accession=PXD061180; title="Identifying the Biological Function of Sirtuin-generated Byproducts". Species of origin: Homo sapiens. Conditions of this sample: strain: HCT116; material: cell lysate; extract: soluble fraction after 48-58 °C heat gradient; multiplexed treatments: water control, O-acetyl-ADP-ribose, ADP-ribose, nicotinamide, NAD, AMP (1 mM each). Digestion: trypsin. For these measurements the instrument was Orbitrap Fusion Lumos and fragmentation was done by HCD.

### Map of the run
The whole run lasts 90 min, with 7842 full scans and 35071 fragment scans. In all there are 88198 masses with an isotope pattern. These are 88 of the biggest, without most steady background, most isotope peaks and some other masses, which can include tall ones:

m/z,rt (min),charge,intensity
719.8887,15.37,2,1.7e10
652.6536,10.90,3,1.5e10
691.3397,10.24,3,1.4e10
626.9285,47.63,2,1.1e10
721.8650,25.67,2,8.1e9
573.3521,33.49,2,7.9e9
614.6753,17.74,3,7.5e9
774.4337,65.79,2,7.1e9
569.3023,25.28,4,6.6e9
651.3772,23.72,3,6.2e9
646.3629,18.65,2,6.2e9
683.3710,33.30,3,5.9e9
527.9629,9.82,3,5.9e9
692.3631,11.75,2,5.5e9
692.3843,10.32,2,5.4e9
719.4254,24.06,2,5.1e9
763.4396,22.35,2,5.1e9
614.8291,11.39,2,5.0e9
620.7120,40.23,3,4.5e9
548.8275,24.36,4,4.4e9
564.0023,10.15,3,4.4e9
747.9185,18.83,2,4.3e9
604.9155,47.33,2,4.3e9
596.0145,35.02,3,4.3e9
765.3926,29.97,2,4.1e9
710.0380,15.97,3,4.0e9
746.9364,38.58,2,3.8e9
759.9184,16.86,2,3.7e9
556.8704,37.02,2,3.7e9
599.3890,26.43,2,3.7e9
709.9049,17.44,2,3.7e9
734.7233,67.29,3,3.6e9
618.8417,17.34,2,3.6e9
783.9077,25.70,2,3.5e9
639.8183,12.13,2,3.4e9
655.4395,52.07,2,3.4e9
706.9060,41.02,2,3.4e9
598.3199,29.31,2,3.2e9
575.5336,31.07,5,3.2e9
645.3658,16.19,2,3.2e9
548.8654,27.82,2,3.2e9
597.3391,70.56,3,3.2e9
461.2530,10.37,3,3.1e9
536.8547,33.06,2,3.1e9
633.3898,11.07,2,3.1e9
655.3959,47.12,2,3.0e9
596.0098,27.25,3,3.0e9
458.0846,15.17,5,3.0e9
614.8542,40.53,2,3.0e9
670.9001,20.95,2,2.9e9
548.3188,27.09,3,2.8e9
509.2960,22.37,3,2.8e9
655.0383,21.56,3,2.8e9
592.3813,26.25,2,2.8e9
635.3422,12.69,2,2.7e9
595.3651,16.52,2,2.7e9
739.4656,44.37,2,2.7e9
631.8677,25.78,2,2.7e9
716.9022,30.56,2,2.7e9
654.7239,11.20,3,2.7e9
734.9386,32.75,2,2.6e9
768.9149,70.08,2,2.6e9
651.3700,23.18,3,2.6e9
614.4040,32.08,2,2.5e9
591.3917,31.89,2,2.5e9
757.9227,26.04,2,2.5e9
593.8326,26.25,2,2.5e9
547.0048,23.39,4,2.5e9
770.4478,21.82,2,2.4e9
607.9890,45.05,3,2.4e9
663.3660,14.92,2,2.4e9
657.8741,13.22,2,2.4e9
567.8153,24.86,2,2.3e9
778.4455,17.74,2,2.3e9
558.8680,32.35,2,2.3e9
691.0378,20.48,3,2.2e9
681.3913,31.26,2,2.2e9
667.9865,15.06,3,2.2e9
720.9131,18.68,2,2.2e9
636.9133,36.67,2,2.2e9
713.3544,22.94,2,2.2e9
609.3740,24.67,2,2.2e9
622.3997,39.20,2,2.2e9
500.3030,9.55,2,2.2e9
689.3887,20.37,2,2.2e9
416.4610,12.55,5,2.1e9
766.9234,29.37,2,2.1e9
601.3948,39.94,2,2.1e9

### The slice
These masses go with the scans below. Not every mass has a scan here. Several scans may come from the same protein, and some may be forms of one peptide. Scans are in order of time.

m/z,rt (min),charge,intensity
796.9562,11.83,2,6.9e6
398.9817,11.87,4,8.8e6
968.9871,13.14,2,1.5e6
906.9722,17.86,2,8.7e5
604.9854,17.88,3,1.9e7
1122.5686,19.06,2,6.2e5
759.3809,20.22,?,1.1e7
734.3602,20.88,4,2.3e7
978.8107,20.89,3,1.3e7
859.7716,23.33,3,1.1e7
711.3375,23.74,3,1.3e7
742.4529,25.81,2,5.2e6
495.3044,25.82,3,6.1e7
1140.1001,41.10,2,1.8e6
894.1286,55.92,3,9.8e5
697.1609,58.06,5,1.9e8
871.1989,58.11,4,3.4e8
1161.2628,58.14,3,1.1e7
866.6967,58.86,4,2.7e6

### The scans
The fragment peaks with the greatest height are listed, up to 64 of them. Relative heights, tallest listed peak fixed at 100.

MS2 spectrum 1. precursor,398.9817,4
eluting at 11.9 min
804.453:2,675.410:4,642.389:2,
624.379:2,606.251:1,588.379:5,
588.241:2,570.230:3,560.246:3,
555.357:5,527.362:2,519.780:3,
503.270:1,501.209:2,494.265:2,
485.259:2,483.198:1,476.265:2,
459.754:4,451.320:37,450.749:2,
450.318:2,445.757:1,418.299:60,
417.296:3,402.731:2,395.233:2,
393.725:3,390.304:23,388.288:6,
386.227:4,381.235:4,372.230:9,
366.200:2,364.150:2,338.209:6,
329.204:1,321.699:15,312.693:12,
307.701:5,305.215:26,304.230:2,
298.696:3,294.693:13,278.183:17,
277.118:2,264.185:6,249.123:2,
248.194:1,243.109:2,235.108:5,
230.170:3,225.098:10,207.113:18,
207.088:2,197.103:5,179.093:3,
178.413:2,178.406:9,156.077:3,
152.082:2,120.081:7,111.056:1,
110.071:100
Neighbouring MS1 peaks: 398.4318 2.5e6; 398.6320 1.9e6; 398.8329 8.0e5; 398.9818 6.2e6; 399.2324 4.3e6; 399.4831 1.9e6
Assignments: imm(H) 110.071, imm(F) 120.081, HS-CO internal 197.103, HS-H2O internal 207.088, SF-CO internal 207.113, HS internal 225.098, SF internal 235.108, FE-CO internal 249.123, FE internal 277.118, b2^2+ 278.183, y2^2+ 294.693, cleaved tag 305.215, b3-H2O^2+ 312.693, b3^2+ 321.699, y3-H2O^2+ 329.204, y3^2+ 338.209, SFE internal 364.150, b4-H2O^2+ 386.227, a1 390.304, y4-H2O^2+ 393.725, b4^2+ 395.233, y4^2+ 402.731, b1 418.299, b5-H2O^2+ 450.749, y1 451.320, b5^2+ 459.754, y5^2+ 476.265, b6-H2O^2+ 494.265, HSFE internal 501.209, b6^2+ 503.270, y6^2+ 519.780, a2 527.362, b2 555.357, y2 588.379, b3-H2O 624.379, b3 642.389, y3 675.410, y4 804.453
Best match: (+304.21)-LHSFESHK(+304.21)
Assignment confidence: firm
Alternative assignments: none
Protein: Histone-binding protein RBBP4 (RBBP4, Q09028)

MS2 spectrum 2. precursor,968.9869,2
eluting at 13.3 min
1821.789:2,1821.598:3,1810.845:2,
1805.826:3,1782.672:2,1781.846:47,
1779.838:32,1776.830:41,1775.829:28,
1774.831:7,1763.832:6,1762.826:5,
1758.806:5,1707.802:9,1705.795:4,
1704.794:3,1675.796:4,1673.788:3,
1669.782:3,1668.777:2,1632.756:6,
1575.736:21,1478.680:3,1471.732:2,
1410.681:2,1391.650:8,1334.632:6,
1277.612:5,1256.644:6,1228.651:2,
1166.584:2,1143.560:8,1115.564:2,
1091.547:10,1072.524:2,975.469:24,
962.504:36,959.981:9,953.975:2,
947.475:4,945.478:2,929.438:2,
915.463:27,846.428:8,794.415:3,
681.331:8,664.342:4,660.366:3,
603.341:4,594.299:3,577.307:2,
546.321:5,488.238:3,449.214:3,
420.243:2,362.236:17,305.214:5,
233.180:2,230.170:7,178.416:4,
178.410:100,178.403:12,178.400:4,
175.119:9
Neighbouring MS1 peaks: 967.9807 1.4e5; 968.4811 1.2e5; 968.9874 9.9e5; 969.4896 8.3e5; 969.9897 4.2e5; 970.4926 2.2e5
Assignments: y1 175.119, cleaved tag 305.214, b1 362.236, y3-NH3 449.214, b3 546.321, y4 594.299, b4 603.341, b5 660.366, y5 681.331, y6 794.415, b7 846.428, y8-NH3 945.478, a8 947.475, prec-H2O^2+ 959.981, y8 962.504, b8 975.469, b9 1072.524, y9 1091.547, a10 1115.564, b10 1143.560, a11 1228.651, b11 1256.644, y11 1277.612, y12 1334.632, y13 1391.650, b13 1471.732, y14 1478.680, y15 1575.736
Best match: (+304.21)-GPSGGGEEPALSQYQR
Assignment confidence: firm
Alternative assignments: none
Protein: Nuclear pore complex protein Nup88 (NUP88, Q99567)

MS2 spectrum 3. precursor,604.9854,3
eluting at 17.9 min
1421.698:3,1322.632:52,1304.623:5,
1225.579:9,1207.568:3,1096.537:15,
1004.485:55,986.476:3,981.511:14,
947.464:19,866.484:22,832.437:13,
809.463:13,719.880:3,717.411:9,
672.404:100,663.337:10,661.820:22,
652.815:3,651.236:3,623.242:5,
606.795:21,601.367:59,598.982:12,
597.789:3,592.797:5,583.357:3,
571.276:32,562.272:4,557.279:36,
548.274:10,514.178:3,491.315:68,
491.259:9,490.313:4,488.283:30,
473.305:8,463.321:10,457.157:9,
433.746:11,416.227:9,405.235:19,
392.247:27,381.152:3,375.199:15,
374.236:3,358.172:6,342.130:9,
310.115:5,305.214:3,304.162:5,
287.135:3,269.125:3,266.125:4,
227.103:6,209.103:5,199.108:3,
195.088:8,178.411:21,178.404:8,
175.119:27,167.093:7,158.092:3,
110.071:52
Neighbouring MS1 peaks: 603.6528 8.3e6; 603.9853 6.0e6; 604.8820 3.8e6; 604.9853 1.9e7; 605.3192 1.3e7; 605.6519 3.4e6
Assignments: imm(H) 110.071, y1-NH3 158.092, GH-CO internal 167.093, y1 175.119, GH internal 195.088, PE-CO internal 199.108, HA internal 209.103, PE internal 227.103, GHA internal 266.125, y2-NH3 287.135, y2 304.162, cleaved tag 305.214, DGH internal 310.115, PED internal 342.130, y3-NH3 358.172, y3 375.199, DGHA internal 381.152, b1 392.247, y7^2+ 405.235, y8^2+ 433.746, PEDD internal 457.157, a2 463.321, b2-H2O 473.305, y4 488.283, y9^2+ 491.259, b2 491.315, PEDDG internal 514.178, b8-H2O^2+ 562.272, b8^2+ 571.276, y5-H2O 583.357, b9-H2O^2+ 597.789, prec-H2O^3+ 598.982, y5 601.367, b9^2+ 606.795, PEDDGH internal 651.236, y12-H2O^2+ 652.815, y12^2+ 661.820, b10^2+ 663.337, y6 672.404, b4 717.411, b11^2+ 719.880, y7 809.463, b5 832.437, y8 866.484, b6 947.464, y9 981.511, b7-H2O 986.476, b7 1004.485, y10 1096.537, y11-H2O 1207.568, y11 1225.579, y12-H2O 1304.623, y12 1322.632, y13 1421.698
Best match: (+304.21)-SVPEDDGHALLAER
Assignment confidence: firm
Alternative assignments: none
Protein: A-kinase anchor protein 12 (AKAP12, Q02952)

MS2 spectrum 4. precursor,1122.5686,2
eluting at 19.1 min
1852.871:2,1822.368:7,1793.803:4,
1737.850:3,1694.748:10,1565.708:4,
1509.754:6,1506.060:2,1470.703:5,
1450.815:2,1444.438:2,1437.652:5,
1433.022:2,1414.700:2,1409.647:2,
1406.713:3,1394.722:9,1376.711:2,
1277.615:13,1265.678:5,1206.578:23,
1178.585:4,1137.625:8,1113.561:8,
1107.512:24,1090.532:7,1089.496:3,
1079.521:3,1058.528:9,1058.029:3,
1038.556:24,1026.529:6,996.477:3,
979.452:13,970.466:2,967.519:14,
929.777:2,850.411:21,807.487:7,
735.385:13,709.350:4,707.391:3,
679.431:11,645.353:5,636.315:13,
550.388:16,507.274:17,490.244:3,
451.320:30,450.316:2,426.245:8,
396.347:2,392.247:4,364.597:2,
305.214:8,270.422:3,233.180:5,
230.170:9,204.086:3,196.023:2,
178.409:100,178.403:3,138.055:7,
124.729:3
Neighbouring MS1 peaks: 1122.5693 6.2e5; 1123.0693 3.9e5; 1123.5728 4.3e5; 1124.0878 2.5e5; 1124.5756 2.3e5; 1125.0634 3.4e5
Assignments: cleaved tag 305.214, b1 392.247, y1 451.320, b2 507.274, y2 550.388, b3 636.315, y3 679.431, a4 707.391, b4 735.385, y4 807.487, b5 850.411, y5 967.519, b6 979.452, y6 1038.556, a7 1079.521, b7-H2O 1089.496, b7 1107.512, prec-H2O^2+ 1113.561, y7 1137.625, a8 1178.585, b8 1206.578, y8 1265.678, b9 1277.615, y9-H2O 1376.711, y9 1394.722, a10 1409.647, b10 1437.652, y10 1509.754, b11 1565.708, b12 1694.748, y12 1737.850, b13 1793.803
Best match: (+304.21)-SDEVDEQVAC(+57.02)QEVK(+304.21)
Assignment confidence: firm
Alternative assignments: none
Protein: A-kinase anchor protein 12 (AKAP12, Q02952)

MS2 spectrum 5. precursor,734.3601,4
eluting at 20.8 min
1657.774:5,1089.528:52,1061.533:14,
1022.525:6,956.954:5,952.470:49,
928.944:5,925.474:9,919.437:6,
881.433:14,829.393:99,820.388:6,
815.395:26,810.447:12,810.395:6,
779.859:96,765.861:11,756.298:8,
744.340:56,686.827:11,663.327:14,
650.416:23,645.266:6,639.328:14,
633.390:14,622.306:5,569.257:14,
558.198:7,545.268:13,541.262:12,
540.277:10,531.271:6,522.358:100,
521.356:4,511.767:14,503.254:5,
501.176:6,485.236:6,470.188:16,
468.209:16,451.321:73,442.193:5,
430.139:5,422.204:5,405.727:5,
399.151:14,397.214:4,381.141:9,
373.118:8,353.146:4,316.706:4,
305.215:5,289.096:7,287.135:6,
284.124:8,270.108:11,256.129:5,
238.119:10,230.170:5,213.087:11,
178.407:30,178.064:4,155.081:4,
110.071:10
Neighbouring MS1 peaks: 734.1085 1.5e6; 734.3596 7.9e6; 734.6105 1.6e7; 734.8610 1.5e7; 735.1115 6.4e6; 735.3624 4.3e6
Assignments: imm(H) 110.071, PG internal 155.081, PD internal 213.087, PTG-H2O internal 238.119, PTG internal 256.129, GPD internal 270.108, PGE internal 284.124, C(+57.02)Q internal 289.096, cleaved tag 305.215, PDC(+57.02) internal 373.118, y4-NH3^2+ 397.214, PGED internal 399.151, y4^2+ 405.727, GPDC(+57.02) internal 430.139, y1 451.321, PTGPD internal 468.209, PGEDA internal 470.188, PDC(+57.02)Q internal 501.176, y6-NH3^2+ 503.254, y6^2+ 511.767, y2 522.358, b2-NH3 531.271, y7^2+ 540.277, b7^2+ 545.268, PGEDAV internal 569.257, b9^2+ 622.306, y3-NH3 633.390, y9^2+ 639.328, y3 650.416, b3 663.327, b10^2+ 686.827, b11^2+ 744.340, b12^2+ 779.859, b4 810.395, y4 810.447, b13-H2O^2+ 820.388, b13^2+ 829.393, b5 881.433, b15-H2O^2+ 919.437, y5 925.474, b6 952.470, b16^2+ 956.954, y6 1022.525, y7-H2O 1061.533, b7 1089.528, b13 1657.774
Best match: (+304.21)-NEDFAAHPGEDAVPTGPDC(+57.02)QAK(+304.21)
Assignment confidence: firm
Alternative assignments: none
Protein: A-kinase anchor protein 12 (AKAP12, Q02952)

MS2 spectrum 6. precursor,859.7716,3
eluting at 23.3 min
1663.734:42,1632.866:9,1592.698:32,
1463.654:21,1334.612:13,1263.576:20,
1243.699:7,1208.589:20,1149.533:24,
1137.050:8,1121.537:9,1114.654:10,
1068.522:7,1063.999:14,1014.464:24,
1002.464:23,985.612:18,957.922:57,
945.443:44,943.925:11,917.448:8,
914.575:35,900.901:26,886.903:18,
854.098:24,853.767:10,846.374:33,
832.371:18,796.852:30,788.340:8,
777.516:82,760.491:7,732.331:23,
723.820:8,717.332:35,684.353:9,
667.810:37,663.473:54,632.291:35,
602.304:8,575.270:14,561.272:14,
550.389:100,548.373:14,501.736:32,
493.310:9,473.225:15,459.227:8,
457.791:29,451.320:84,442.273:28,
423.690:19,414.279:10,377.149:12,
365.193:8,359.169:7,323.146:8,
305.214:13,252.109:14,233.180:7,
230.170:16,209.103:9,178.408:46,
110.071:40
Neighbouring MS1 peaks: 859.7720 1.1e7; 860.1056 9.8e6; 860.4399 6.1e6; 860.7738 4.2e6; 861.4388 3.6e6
Assignments: imm(H) 110.071, AH internal 209.103, HN internal 252.109, cleaved tag 305.214, AHN internal 323.146, b3^2+ 359.169, HNI internal 365.193, a1 414.279, b4^2+ 423.690, b1 442.273, y1 451.320, y5^2+ 457.791, b5^2+ 473.225, y6^2+ 493.310, b6^2+ 501.736, y2 550.389, b7^2+ 575.270, b2 602.304, b8^2+ 632.291, y3 663.473, b9^2+ 667.810, b3 717.332, b10-NH3^2+ 723.820, b10^2+ 732.331, y4-NH3 760.491, y4 777.516, b11-NH3^2+ 788.340, b11^2+ 796.852, b12^2+ 832.371, b4 846.374, prec-H2O^3+ 853.767, prec-NH3^3+ 854.098, b13^2+ 900.901, y5 914.575, a5 917.448, b5 945.443, b14^2+ 957.922, y6 985.612, b6 1002.464, b15^2+ 1014.464, b16^2+ 1063.999, y16^2+ 1068.522, y7 1114.654, a7 1121.537, b7 1149.533, y8 1243.699, b8 1263.576, b9 1334.612, b10 1463.654, b11 1592.698, y12 1632.866, b12 1663.734
Best match: (+304.21)-HC(+57.02)DEVGFNAEEAHNIVK(+304.21)
Assignment confidence: firm
Alternative assignments: none
Protein: Dynein light chain Tctex-type 3 (DYNLT3, P51808)

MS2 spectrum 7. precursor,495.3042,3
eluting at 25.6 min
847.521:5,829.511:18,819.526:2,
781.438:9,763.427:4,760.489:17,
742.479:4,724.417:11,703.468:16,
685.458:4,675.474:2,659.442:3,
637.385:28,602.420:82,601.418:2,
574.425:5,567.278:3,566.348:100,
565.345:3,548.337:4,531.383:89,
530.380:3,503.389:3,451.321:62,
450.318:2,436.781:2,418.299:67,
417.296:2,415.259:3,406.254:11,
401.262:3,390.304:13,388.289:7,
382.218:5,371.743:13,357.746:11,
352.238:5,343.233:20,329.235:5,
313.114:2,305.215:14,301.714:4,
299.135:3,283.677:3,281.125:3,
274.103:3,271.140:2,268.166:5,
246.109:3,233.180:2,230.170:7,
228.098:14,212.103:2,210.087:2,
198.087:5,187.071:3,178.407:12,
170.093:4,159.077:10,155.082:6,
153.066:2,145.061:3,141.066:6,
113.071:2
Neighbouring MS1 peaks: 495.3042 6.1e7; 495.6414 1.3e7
Assignments: TG-H2O internal 141.066, GS internal 145.061, TG internal 159.077, AD internal 187.071, TGS-H2O internal 228.098, TGS internal 246.109, SAD internal 274.103, y2^2+ 283.677, cleaved tag 305.215, y5-H2O^2+ 382.218, a1 390.304, b1 418.299, y1 451.321, a2 503.389, b2 531.383, y2-H2O 548.337, y2 566.348, a3 574.425, b3 602.420, y3 637.385, a4 675.474, b4-H2O 685.458, b4 703.468, y4 724.417, b5-H2O 742.479, b5 760.489, y5-H2O 763.427, y5 781.438, a6 819.526, b6-H2O 829.511, b6 847.521
Best match: (+304.21)-ILATGSADK(+304.21)
Assignment confidence: firm
Alternative assignments: none
Protein: Histone-binding protein RBBP4 (RBBP4, Q09028) (or a close relative)

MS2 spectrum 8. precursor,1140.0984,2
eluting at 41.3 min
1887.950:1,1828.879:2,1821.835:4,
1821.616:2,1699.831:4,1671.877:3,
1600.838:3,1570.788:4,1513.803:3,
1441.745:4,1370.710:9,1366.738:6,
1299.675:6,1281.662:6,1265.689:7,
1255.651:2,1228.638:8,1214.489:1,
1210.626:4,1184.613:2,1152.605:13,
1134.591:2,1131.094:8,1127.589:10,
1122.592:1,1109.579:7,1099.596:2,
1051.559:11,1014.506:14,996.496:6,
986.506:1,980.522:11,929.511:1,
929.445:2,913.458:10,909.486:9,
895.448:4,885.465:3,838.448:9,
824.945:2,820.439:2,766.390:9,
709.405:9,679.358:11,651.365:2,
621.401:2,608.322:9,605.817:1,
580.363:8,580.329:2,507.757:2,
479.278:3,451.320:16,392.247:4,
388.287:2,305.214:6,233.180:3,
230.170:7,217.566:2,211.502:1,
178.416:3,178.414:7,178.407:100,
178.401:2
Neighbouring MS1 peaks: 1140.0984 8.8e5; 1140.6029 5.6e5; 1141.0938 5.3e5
Assignments: cleaved tag 305.214, b1 392.247, y1 451.320, b2 479.278, a3 580.329, y2 580.363, b3 608.322, a4 651.365, b4 679.358, y3 709.405, b5 766.390, y4-H2O 820.439, y4 838.448, a6 885.465, b6-H2O 895.448, y5 909.486, b6 913.458, y6 980.522, a7 986.506, b7-H2O 996.496, b7 1014.506, y7 1051.559, a8 1099.596, b8-H2O 1109.579, b8 1127.589, prec-H2O^2+ 1131.094, y8-H2O 1134.591, y8 1152.605, b9-H2O 1210.626, b9 1228.638, y9 1265.689, b10-H2O 1281.662, b10 1299.675, y10 1366.738, b11 1370.710, b12 1441.745, y11 1513.803, b13 1570.788, y12 1600.838, y13 1671.877, b14 1699.831, b15 1828.879, y15 1887.950
Best match: (+304.21)-SSEASFTLTAAAEEEK(+304.21)
Assignment confidence: firm
Alternative assignments: none
Protein: A-kinase anchor protein 12 (AKAP12, Q02952)

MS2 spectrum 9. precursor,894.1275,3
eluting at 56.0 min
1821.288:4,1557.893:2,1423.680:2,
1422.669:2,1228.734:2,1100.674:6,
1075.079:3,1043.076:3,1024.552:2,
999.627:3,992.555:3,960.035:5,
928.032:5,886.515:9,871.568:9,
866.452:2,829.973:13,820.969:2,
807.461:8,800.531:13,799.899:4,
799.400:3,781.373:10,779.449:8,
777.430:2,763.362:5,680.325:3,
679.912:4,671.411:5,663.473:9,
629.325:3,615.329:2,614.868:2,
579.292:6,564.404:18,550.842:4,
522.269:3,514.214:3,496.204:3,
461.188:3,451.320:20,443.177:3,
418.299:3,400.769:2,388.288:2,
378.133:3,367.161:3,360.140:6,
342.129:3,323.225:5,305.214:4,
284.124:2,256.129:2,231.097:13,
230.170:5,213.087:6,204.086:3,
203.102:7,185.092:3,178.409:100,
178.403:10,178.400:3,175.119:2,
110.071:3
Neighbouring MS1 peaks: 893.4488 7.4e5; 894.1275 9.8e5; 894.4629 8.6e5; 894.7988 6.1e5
Assignments: imm(H) 110.071, a2 203.102, b2-H2O 213.087, b2 231.097, cleaved tag 305.214, b3-H2O 342.129, b3 360.140, TEM(+15.99) internal 378.133, y4^2+ 400.769, b4-H2O 443.177, y1 451.320, b4 461.188, b5-H2O 514.214, y7^2+ 550.842, y2 564.404, y8^2+ 614.868, y3 663.473, y9^2+ 671.411, y11^2+ 779.449, y4 800.531, y12-H2O^2+ 820.969, y12^2+ 829.973, y5 871.568, y13^2+ 886.515, y14-CH4SO^2+ 928.032, y14^2+ 960.035, y15-CH4SO^2+ 992.555, y6 999.627, y15^2+ 1024.552, y16-CH4SO^2+ 1043.076, y16^2+ 1075.079, y7 1100.674, y8 1228.734, y11 1557.893
Best match: TEETATEM(+15.99)LTSELQTQAHVIK(+304.21)
Assignment confidence: firm
Alternative assignments: none
Protein: A-kinase anchor protein 12 (AKAP12, Q02952)

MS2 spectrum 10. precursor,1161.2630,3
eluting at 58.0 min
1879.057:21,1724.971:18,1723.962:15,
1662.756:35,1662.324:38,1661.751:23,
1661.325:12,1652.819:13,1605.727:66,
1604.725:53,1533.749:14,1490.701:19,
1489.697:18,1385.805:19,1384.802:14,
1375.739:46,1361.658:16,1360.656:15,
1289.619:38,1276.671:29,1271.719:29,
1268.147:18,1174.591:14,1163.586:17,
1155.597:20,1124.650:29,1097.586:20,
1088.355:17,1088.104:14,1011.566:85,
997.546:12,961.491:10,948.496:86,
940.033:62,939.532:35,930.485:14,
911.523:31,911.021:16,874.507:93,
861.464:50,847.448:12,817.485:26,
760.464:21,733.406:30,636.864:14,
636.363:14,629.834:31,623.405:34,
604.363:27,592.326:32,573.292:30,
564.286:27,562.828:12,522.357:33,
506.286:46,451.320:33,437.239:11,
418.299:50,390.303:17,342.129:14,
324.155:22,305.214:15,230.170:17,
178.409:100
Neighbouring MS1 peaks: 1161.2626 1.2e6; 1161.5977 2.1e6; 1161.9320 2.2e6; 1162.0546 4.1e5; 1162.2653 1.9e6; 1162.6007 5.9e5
Assignments: cleaved tag 305.214, PPE internal 324.155, PED internal 342.129, a1 390.303, b1 418.299, PPEL internal 437.239, y1 451.320, y7^2+ 506.286, y2 522.357, y8^2+ 562.828, b3 604.363, y3 623.405, y9^2+ 636.363, y9^2+ M+1 636.864, b4 733.406, y4 760.464, y5 817.485, b5 861.464, y6 874.507, y14^2+ 911.021, y14^2+ M+1 911.523, b6-H2O 930.485, y15^2+ 939.532, y15^2+ M+1 940.033, b6 948.496, y7 1011.566, y8 1124.650, prec-NH3^3+ 1155.597, b8 1174.591, y9 1271.719, b9 1289.619, b10 1360.656, b23^2+ 1361.658, y10 1384.802, y10 M+1 1385.805, b11 1489.697, b11 M+1 1490.701, b12 1604.725, b12 M+1 1605.727, b13 1661.751, b13 M+1 1662.756
Best match: (+304.21)-IGEEQSPEDAEDGPPELLFIHGGHTAK(+304.21)
Assignment confidence: firm
Alternative assignments: none
Protein: Histone-binding protein RBBP4 (RBBP4, Q09028)

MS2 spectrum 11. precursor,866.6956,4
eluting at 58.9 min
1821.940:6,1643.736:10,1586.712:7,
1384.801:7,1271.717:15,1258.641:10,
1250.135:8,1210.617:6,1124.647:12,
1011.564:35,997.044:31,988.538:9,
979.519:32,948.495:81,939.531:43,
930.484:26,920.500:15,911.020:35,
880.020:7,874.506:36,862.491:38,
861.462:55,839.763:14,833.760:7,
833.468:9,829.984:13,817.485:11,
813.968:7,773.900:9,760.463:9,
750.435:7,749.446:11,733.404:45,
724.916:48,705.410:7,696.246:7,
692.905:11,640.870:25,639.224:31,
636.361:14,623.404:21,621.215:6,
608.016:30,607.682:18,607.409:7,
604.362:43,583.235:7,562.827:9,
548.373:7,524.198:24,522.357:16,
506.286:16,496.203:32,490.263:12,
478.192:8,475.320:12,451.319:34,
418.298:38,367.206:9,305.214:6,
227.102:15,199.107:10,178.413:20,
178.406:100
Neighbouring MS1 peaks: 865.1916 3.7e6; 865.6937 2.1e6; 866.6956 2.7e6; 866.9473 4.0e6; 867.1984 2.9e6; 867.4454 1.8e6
Assignments: PE-CO internal 199.107, PE internal 227.102, cleaved tag 305.214, b1 418.298, y1 451.319, b2 475.320, y7^2+ 506.286, y2 522.357, PED(-18.01)AE internal 524.198, y8^2+ 562.827, b3 604.362, y14^3+ 607.682, y14^3+ M+1 608.016, y3 623.404, y9^2+ 636.361, PED(-18.01)AED internal 639.224, y10^2+ 692.905, a4 705.410, b4 733.404, y11^2+ 749.446, y4 760.463, y12^2+ 813.968, y5 817.485, a5 833.468, b5 861.462, y13^2+ 862.491, y6 874.506, y14^2+ 911.020, a6 920.500, b6-H2O 930.484, y15^2+ 939.531, b6 948.495, y16-NH3^2+ 988.538, y16^2+ 997.044, y7 1011.564, y8 1124.647, y21-NH3^2+ 1250.135, y21^2+ 1258.641, y9 1271.717, y10 1384.801, b12 1586.712, b13 1643.736
Best match: (+304.21)-IGEEQSPED(-18.01)AEDGPPELLFIHGGHTAK(+304.21)
Assignment confidence: tentative
Alternative assignments: (+304.21)-IGEEQSPEDAE(-18.01)DGPPELLFIHGGHTAK(+304.21) [speculative]; (+304.21)-IGEEQSPE(-18.01)DAEDGPPELLFIHGGHTAK(+304.21) [speculative]
Positional isomers that this scan does not fully resolve.
Protein: Histone-binding protein RBBP4 (RBBP4, Q09028)

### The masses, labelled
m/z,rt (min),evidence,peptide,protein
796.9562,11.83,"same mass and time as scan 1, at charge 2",(+304.21)-LHSFESHK(+304.21),RBBP4
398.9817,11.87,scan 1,(+304.21)-LHSFESHK(+304.21),RBBP4
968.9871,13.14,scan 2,(+304.21)-GPSGGGEEPALSQYQR,NUP88
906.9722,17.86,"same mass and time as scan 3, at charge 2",(+304.21)-SVPEDDGHALLAER,AKAP12
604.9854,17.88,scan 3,(+304.21)-SVPEDDGHALLAER,AKAP12
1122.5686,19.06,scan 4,(+304.21)-SDEVDEQVAC(+57.02)QEVK(+304.21),AKAP12
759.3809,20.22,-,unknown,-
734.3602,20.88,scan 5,(+304.21)-NEDFAAHPGEDAVPTGPDC(+57.02)QAK(+304.21),AKAP12
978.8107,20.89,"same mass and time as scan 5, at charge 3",(+304.21)-NEDFAAHPGEDAVPTGPDC(+57.02)QAK(+304.21),AKAP12
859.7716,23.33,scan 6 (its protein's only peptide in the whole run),(+304.21)-HC(+57.02)DEVGFNAEEAHNIVK(+304.21),DYNLT3 (rests on one peptide)
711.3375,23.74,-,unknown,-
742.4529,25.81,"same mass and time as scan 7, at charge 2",(+304.21)-ILATGSADK(+304.21),RBBP4 (or a close relative)
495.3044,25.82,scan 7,(+304.21)-ILATGSADK(+304.21),RBBP4 (or a close relative)
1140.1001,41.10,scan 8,(+304.21)-SSEASFTLTAAAEEEK(+304.21),AKAP12
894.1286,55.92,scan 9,TEETATEM(+15.99)LTSELQTQAHVIK(+304.21),AKAP12
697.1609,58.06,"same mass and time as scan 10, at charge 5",(+304.21)-IGEEQSPEDAEDGPPELLFIHGGHTAK(+304.21),RBBP4
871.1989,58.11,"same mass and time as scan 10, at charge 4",(+304.21)-IGEEQSPEDAEDGPPELLFIHGGHTAK(+304.21),RBBP4
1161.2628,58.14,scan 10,(+304.21)-IGEEQSPEDAEDGPPELLFIHGGHTAK(+304.21),RBBP4
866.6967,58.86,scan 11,(+304.21)-IGEEQSPED(-18.01)AEDGPPELLFIHGGHTAK(+304.21) (site uncertain),RBBP4

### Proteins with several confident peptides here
- Scans 1, 7, 10 and 11: 3 peptides of Histone-binding protein RBBP4 (RBBP4, Q09028). These scans cover residues 288-296, 310-317 and 350-376 of its 425 residues. 1 of the peptides could also come from a close relative.
- Scans 3, 4, 5, 8 and 9: 5 peptides of A-kinase anchor protein 12 (AKAP12, Q02952). These scans cover residues 1414-1429, 1461-1482, 1512-1525, 1564-1584 and 1674-1687 of its 1782 residues.